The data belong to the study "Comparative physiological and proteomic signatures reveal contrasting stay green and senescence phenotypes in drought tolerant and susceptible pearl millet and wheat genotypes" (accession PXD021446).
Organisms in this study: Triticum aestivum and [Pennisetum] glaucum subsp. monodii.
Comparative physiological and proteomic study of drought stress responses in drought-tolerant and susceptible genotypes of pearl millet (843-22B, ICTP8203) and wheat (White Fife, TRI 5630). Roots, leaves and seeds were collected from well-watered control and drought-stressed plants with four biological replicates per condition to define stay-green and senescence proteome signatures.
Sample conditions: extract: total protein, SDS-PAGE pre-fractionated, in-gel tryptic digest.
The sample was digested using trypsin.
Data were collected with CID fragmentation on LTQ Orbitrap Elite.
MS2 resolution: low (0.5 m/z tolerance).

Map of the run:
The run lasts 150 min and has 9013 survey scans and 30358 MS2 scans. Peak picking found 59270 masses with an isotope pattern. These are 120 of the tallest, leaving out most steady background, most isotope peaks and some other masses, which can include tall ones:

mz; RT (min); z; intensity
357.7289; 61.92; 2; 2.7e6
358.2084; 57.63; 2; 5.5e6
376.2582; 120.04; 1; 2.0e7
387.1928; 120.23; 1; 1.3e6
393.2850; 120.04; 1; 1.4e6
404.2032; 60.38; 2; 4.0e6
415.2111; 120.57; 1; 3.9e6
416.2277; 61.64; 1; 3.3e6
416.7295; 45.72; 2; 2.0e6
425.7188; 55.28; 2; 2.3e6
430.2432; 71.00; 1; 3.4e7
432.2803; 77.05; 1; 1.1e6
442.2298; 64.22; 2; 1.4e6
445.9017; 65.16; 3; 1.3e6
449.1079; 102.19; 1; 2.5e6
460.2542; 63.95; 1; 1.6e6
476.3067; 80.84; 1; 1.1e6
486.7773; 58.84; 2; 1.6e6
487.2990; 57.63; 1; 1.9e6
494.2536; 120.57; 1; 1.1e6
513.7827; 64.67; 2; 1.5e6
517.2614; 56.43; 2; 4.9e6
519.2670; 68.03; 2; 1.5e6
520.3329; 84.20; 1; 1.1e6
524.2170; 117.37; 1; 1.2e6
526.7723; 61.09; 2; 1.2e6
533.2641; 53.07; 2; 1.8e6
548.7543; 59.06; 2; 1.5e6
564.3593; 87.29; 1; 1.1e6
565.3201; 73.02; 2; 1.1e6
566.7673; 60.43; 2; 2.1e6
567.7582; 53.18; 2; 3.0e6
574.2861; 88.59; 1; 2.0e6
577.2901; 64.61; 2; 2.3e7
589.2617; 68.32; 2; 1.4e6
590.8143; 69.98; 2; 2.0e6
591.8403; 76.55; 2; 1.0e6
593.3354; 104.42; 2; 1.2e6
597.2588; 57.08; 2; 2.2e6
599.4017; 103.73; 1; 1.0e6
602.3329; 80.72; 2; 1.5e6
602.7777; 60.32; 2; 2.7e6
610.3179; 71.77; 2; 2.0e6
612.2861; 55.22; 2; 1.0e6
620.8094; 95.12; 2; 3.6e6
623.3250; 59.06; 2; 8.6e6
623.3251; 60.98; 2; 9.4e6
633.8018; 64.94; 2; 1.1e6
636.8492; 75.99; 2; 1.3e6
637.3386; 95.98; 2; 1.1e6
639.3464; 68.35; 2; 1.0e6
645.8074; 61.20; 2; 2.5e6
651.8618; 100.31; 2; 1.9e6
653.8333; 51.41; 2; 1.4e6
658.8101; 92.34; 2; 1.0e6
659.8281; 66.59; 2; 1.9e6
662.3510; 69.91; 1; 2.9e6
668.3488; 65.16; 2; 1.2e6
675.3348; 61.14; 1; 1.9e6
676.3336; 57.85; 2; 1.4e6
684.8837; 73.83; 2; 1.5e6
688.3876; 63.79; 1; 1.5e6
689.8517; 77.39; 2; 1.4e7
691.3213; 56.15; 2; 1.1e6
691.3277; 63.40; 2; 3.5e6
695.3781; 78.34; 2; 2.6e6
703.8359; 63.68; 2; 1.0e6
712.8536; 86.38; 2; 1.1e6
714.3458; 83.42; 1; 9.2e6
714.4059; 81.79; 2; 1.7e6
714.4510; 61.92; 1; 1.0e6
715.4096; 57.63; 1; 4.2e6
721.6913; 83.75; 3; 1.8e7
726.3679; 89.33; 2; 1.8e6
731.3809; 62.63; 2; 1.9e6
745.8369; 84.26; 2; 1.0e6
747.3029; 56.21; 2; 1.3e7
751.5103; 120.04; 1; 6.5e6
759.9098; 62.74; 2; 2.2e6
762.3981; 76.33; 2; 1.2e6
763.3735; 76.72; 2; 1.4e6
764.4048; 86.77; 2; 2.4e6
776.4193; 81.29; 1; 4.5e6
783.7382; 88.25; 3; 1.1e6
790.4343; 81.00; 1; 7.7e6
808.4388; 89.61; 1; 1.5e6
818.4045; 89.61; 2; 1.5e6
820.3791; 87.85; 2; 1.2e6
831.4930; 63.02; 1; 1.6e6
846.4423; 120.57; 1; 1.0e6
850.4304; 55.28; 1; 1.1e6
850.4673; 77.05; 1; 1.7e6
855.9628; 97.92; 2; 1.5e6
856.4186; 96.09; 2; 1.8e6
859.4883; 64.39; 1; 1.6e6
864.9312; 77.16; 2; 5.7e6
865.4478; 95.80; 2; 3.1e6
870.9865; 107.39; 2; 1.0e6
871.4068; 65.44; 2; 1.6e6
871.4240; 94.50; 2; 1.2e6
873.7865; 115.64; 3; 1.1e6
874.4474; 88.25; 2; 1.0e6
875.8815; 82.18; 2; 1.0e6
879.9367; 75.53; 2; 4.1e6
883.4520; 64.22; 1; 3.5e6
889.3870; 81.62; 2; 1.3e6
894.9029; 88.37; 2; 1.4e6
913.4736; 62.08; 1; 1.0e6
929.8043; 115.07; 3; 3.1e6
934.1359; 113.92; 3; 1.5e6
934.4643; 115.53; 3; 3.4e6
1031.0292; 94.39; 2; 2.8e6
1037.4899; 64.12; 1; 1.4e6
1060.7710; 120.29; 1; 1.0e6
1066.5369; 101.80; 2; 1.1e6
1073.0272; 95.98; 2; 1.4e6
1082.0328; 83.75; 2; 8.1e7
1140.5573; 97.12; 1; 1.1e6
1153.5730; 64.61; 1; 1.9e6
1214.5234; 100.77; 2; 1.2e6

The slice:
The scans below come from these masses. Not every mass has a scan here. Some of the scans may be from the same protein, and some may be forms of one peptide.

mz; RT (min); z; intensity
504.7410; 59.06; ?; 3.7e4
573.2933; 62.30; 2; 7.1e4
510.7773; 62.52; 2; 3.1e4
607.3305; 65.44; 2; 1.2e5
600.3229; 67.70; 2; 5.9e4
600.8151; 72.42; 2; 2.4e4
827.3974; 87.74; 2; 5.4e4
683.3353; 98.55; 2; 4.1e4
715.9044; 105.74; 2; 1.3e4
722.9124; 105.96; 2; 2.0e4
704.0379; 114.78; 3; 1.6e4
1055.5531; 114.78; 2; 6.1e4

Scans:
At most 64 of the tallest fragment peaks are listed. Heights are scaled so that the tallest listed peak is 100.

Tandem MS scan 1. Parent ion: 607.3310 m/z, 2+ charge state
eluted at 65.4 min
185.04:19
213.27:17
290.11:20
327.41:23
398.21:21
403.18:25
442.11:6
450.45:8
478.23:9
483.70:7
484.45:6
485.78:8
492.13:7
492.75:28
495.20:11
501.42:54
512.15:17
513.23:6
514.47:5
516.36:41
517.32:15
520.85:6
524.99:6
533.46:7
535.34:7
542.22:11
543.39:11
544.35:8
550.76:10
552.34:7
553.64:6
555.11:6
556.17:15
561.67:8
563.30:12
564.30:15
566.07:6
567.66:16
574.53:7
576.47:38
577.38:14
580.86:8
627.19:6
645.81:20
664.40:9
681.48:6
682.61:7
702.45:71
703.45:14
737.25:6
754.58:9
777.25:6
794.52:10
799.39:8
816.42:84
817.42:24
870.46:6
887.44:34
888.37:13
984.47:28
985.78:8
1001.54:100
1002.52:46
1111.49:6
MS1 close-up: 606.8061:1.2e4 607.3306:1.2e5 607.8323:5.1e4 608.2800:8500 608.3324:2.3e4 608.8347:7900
Best candidate: LVNANGELLDR (confidence 0.99)
Protein: FAD-binding PCMH-type domain-containing protein (CFC21_099081, A0A9R1LYH4, Triticum aestivum)
Identified fragments:
m/z 290.11: y2
m/z 403.18: y3
m/z 516.36: y4
m/z 702.45: y6
m/z 816.42: y7
m/z 887.44: y8
m/z 1001.54: y9
m/z 501.42: y9^2+
m/z 550.76: y10^2+
m/z 213.27: b2
m/z 327.41: b3
m/z 398.21: b4
m/z 512.15: b5
m/z 799.39: y7-NH3
m/z 870.46: y8-NH3
m/z 984.47: y9-NH3
m/z 495.20: b5-NH3
m/z 552.34: b6-NH3
m/z 681.48: b7-NH3
m/z 794.52: b8-NH3
m/z 185.04: a2
m/z 513.23: b5 M+1
m/z 517.32: y4 M+1
m/z 703.45: y6 M+1
m/z 817.42: y7 M+1
m/z 888.37: y8 M+1
m/z 1002.52: y9 M+1

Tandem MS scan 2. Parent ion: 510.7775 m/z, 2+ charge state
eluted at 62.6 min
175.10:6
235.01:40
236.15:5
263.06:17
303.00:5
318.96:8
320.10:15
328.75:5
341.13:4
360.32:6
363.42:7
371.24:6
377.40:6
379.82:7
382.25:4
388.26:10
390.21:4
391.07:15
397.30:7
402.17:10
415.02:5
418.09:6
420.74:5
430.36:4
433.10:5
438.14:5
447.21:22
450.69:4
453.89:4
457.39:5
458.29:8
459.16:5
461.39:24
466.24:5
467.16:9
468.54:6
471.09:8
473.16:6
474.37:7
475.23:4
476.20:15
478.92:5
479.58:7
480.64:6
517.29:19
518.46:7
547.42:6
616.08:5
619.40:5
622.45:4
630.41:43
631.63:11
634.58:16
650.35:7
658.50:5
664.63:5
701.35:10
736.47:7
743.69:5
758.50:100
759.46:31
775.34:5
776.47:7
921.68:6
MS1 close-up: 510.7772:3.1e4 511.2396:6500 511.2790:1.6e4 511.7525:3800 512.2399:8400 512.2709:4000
Best candidate: VYGALDVQR (confidence 0.99)
Protein: Endoplasmic reticulum vesicle transporter C-terminal domain-containing protein (LOC123105296, W5FI92, Triticum aestivum)
Identified fragments:
m/z 175.10: y1
m/z 402.17: y3
m/z 517.29: y4
m/z 630.41: y5
m/z 701.35: y6
m/z 758.50: y7
m/z 461.39: y8^2+
m/z 263.06: b2
m/z 320.10: b3
m/z 391.07: b4
m/z 619.40: b6
m/z 235.01: a2
m/z 476.20: a5
m/z 518.46: y4 M+1
m/z 759.46: y7 M+1

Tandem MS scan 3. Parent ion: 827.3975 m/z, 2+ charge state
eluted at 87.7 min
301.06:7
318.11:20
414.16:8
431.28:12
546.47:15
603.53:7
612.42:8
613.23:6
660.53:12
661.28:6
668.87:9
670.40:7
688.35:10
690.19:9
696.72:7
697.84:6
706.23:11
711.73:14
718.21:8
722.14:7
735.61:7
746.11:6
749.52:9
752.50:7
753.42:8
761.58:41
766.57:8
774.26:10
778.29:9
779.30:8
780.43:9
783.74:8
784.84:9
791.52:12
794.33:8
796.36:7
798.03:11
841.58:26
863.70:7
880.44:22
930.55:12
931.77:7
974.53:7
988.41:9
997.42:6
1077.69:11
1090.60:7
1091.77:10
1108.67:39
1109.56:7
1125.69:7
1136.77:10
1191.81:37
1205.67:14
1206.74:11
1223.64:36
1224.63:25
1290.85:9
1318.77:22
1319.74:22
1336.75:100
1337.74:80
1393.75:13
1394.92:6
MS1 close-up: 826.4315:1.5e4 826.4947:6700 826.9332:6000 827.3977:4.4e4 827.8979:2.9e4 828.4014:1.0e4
Best candidate: EAYVNFRDLDIGQN (confidence 0.99)
Protein: FAD-binding PCMH-type domain-containing protein (CFC21_099081, A0A9R1LYH4, Triticum aestivum)
Identified fragments:
m/z 318.11: y3
m/z 431.28: y4
m/z 546.47: y5
m/z 930.55: y8
m/z 1077.69: y9
m/z 1191.81: y10
m/z 1290.85: y11
m/z 880.44: b7
m/z 1108.67: b9
m/z 1223.64: b10
m/z 612.42: b10^2+
m/z 1336.75: b11
m/z 668.87: b11^2+
m/z 1393.75: b12
m/z 761.58: b13^2+
m/z 1090.60: b9-H2O
m/z 1205.67: b10-H2O
m/z 1318.77: b11-H2O
m/z 1109.56: b9 M+1
m/z 1206.74: b10-H2O M+1
m/z 1224.63: b10 M+1
m/z 1337.74: b11 M+1
m/z 1394.92: b12 M+1

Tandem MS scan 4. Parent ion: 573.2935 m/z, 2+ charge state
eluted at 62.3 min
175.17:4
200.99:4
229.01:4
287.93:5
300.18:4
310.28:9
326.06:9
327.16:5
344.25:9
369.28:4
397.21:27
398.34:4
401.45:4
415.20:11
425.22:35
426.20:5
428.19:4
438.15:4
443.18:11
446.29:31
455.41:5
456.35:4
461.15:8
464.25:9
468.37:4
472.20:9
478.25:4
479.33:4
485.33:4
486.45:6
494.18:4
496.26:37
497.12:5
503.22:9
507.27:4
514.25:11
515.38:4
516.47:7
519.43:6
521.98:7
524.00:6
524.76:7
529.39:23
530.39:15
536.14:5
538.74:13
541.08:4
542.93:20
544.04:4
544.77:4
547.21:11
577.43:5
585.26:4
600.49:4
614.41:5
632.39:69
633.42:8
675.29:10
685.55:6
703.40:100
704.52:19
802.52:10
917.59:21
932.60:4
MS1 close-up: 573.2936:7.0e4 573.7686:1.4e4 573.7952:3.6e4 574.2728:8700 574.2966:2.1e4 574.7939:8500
Best candidate: EVDVAADGTIR (confidence 0.99)
Protein: Calmodulin (CaM13-7A, A0A3B6RKI0, Triticum aestivum)
Identified fragments:
m/z 175.17: y1
m/z 446.29: y4
m/z 632.39: y6
m/z 703.40: y7
m/z 802.52: y8
m/z 917.59: y9
m/z 344.25: b3
m/z 443.18: b4
m/z 514.25: b5
m/z 585.26: b6
m/z 614.41: y6-H2O
m/z 326.06: b3-H2O
m/z 425.22: b4-H2O
m/z 496.26: b5-H2O
m/z 415.20: a4
m/z 426.20: b4-H2O M+1
m/z 497.12: b5-H2O M+1
m/z 515.38: b5 M+1
m/z 633.42: y6 M+1
m/z 704.52: y7 M+1

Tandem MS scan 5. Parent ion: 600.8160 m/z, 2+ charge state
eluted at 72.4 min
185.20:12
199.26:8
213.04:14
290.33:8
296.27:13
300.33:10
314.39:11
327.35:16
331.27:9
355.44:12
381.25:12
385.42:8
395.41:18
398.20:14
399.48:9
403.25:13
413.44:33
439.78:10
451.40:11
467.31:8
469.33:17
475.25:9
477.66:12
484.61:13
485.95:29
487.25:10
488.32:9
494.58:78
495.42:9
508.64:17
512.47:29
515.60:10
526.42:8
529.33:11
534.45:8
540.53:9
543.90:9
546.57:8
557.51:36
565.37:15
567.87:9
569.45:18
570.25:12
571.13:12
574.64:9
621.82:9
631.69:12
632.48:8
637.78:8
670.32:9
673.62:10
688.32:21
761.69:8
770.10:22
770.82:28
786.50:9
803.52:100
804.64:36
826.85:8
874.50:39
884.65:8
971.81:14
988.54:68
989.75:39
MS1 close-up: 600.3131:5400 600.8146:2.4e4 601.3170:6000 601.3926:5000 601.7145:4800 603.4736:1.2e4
Best candidate: LVNADGDLLDR (confidence 0.99)
Protein: a variant or close relative of FAD-binding PCMH-type domain-containing protein (CFC21_099081, A0A9R1LYH4, Triticum aestivum)
Identified fragments:
m/z 290.33: y2
m/z 403.25: y3
m/z 688.32: y6
m/z 803.52: y7
m/z 874.50: y8
m/z 988.54: y9
m/z 494.58: y9^2+
m/z 213.04: b2
m/z 327.35: b3
m/z 398.20: b4
m/z 381.25: b4-NH3
m/z 185.20: a2
m/z 804.64: y7 M+1

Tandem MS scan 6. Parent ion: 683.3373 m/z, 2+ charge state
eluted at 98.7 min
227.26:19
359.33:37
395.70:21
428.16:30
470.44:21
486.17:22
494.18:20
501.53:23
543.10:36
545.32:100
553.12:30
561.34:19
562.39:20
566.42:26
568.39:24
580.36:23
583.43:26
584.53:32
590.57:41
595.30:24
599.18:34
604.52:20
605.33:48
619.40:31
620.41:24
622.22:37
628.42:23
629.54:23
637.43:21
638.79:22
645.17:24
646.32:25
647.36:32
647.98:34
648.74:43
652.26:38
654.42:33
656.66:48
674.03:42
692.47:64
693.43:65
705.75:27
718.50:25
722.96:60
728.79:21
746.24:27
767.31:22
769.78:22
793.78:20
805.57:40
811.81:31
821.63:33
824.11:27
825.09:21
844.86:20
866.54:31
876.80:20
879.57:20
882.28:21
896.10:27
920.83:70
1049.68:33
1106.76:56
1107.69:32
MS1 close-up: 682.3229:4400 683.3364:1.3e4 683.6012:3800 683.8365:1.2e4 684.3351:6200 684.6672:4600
Best candidate: AGMGEDLFWAIR (confidence 0.99)
Protein: FAD-binding PCMH-type domain-containing protein (CFC21_099081, A0A9R1LYH4, Triticum aestivum)
Identified fragments:
m/z 359.33: y3
m/z 545.32: y4
m/z 692.47: y5
m/z 805.57: y6
m/z 920.83: y7
m/z 1049.68: y8
m/z 1106.76: y9
m/z 619.40: y10^2+
m/z 647.98: y11^2+
m/z 561.34: b6
m/z 821.63: b8
m/z 428.16: b5-H2O
m/z 1107.69: y9 M+1

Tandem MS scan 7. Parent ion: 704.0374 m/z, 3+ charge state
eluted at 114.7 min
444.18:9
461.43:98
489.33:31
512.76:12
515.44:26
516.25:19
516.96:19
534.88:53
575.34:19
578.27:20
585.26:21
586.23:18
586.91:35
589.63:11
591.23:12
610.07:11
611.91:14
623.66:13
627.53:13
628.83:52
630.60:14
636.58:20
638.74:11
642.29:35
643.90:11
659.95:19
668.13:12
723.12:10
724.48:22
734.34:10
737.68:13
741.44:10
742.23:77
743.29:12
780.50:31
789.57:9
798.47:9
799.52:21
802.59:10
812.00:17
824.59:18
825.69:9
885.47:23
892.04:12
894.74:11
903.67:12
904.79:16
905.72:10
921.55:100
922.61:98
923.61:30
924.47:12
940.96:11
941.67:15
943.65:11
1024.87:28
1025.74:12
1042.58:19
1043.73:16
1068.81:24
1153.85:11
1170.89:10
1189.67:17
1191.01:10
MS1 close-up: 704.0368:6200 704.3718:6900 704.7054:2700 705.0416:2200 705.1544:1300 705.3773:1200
Best candidate: LDTNAILSLTFPSTFWAGR (confidence 0.99)
Protein: Thaumatin-like protein (CFC21_070366, A0A9R1HFI9, Triticum aestivum)
Identified fragments:
m/z 489.33: y4
m/z 636.58: y5
m/z 737.68: y6
m/z 824.59: y7
m/z 921.55: y8
m/z 461.43: y8^2+
m/z 1068.81: y9
m/z 534.88: y9^2+
m/z 642.29: y11^2+
m/z 742.23: y13^2+
m/z 515.44: b5
m/z 741.44: b7
m/z 1189.67: b11
m/z 904.79: b16^2+
m/z 903.67: y8-H2O
m/z 941.67: b9 or y17^2+
m/z 825.69: y7 M+1

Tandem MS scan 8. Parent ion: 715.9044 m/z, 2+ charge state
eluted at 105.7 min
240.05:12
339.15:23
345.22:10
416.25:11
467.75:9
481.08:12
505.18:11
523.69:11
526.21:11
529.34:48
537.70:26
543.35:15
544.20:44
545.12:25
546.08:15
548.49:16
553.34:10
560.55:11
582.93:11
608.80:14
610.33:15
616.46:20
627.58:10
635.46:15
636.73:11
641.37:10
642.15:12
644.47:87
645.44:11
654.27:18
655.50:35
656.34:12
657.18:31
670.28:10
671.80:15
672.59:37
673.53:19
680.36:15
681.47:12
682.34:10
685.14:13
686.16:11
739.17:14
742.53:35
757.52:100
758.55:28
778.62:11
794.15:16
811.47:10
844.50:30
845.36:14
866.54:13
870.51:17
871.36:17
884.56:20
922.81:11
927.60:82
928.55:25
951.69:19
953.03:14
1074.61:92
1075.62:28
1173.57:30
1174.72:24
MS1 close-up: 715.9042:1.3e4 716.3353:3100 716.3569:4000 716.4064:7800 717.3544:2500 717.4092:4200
Best candidate: QEVFGLLDLAGLR (confidence 0.99)
Protein: a variant or close relative of FAD-binding PCMH-type domain-containing protein (CFC21_099081, A0A9R1LYH4, Triticum aestivum)
Identified fragments:
m/z 345.22: y3
m/z 416.25: y4
m/z 529.34: y5
m/z 644.47: y6
m/z 757.52: y7
m/z 870.51: y8
m/z 927.60: y9
m/z 1074.61: y10
m/z 1173.57: y11
m/z 240.05: b2-H2O
m/z 339.15: b3-H2O
m/z 543.35: b5-H2O
m/z 544.20: b5-NH3
m/z 645.44: y6 M+1
m/z 758.55: y7 M+1
m/z 928.55: y9 M+1
m/z 1075.62: y10 M+1
m/z 1174.72: y11 M+1

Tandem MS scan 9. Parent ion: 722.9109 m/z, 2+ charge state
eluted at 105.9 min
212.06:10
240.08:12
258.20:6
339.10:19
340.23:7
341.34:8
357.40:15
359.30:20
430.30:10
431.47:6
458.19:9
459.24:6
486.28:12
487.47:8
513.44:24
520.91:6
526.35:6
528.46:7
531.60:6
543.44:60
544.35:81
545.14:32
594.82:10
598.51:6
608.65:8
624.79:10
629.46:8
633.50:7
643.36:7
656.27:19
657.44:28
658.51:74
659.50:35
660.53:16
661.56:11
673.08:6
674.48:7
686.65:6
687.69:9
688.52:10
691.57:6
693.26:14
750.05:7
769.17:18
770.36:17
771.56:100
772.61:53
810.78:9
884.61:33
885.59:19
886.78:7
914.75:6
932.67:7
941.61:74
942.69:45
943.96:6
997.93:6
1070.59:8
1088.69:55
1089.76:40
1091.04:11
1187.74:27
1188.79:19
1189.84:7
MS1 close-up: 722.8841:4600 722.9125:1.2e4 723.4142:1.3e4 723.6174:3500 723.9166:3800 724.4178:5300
Best candidate: QEVFGLLDLAALR (confidence 0.99)
Protein: FAD-binding PCMH-type domain-containing protein (CFC21_099081, A0A9R1LYH4, Triticum aestivum)
Identified fragments:
m/z 359.30: y3
m/z 430.30: y4
m/z 543.44: y5
m/z 658.51: y6
m/z 771.56: y7
m/z 884.61: y8
m/z 941.61: y9
m/z 1088.69: y10
m/z 1187.74: y11
m/z 258.20: b2
m/z 357.40: b3
m/z 674.48: b6
m/z 341.34: y3-H2O
m/z 526.35: y5-NH3
m/z 1070.59: y10-H2O
m/z 240.08: b2-H2O
m/z 339.10: b3-H2O
m/z 486.28: b4-H2O
m/z 657.44: b6-NH3
m/z 659.50: y6 M+1
m/z 772.61: y7 M+1
m/z 885.59: y8 M+1
m/z 942.69: y9 M+1
m/z 1089.76: y10 M+1
m/z 1188.79: y11 M+1

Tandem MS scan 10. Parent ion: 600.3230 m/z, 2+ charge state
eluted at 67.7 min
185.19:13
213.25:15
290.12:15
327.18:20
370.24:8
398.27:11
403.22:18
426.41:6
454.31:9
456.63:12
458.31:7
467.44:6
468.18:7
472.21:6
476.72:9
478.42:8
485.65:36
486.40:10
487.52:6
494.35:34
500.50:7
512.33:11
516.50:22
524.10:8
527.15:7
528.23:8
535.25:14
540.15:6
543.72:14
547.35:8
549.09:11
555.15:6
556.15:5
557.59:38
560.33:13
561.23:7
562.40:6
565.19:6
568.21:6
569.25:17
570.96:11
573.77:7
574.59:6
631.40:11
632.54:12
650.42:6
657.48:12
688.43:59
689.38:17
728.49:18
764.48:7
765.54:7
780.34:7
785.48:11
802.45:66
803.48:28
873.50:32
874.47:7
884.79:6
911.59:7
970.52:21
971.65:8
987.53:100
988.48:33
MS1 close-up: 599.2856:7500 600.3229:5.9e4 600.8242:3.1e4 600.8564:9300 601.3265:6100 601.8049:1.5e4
Best candidate: LVNANGDLLDR (confidence 0.75); alternatively IVNANGDLLDR (confidence 0.25)
Protein: a variant or close relative of FAD-binding PCMH-type domain-containing protein (CFC21_099081, A0A9R1LYH4, Triticum aestivum)
Identified fragments, assuming the first:
m/z 290.12: y2
m/z 403.22: y3
m/z 516.50: y4
m/z 631.40: y5
m/z 688.43: y6
m/z 802.45: y7
m/z 873.50: y8
m/z 987.53: y9
m/z 213.25: b2
m/z 327.18: b3
m/z 398.27: b4
m/z 512.33: b5
m/z 569.25: b6
m/z 970.52: y9-NH3
m/z 780.34: b8-NH3
m/z 185.19: a2
m/z 370.24: a4
m/z 494.35: y9^2+ or b5-H2O
m/z 689.38: y6 M+1
m/z 803.48: y7 M+1
m/z 874.47: y8 M+1
m/z 971.65: y9-NH3 M+1
m/z 988.48: y9 M+1

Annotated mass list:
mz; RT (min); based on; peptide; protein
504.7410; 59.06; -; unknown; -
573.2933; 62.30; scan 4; EVDVAADGTIR; CaM13-7A
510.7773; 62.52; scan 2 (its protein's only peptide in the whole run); VYGALDVQR; Endoplasmic reticulum vesicle transporter C-terminal domain-containing protein (W5FI92) (rests on one peptide)
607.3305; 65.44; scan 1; LVNANGELLDR; FAD-binding PCMH-type domain-containing protein (A0A9R1LYH4)
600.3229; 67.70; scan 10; LVNANGDLLDR (I or L uncertain); a variant or close relative of FAD-binding PCMH-type domain-containing protein (A0A9R1LYH4)
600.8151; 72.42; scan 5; LVNADGDLLDR; a variant or close relative of FAD-binding PCMH-type domain-containing protein (A0A9R1LYH4)
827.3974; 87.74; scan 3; EAYVNFRDLDIGQN; FAD-binding PCMH-type domain-containing protein (A0A9R1LYH4)
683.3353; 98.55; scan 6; AGMGEDLFWAIR; FAD-binding PCMH-type domain-containing protein (A0A9R1LYH4)
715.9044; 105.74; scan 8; QEVFGLLDLAGLR; a variant or close relative of FAD-binding PCMH-type domain-containing protein (A0A9R1LYH4)
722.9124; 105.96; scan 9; QEVFGLLDLAALR; FAD-binding PCMH-type domain-containing protein (A0A9R1LYH4)
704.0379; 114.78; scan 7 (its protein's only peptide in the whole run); LDTNAILSLTFPSTFWAGR; Thaumatin-like protein (A0A9R1HFI9) (rests on one peptide)
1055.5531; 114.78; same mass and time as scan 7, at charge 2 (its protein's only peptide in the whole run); LDTNAILSLTFPSTFWAGR; Thaumatin-like protein (A0A9R1HFI9) (rests on one peptide)

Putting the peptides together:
- Scans 1, 3, 5, 6, 8, 9 and 10: 7 peptides of FAD-binding PCMH-type domain-containing protein (CFC21_099081, A0A9R1LYH4, Triticum aestivum) or of its close relatives.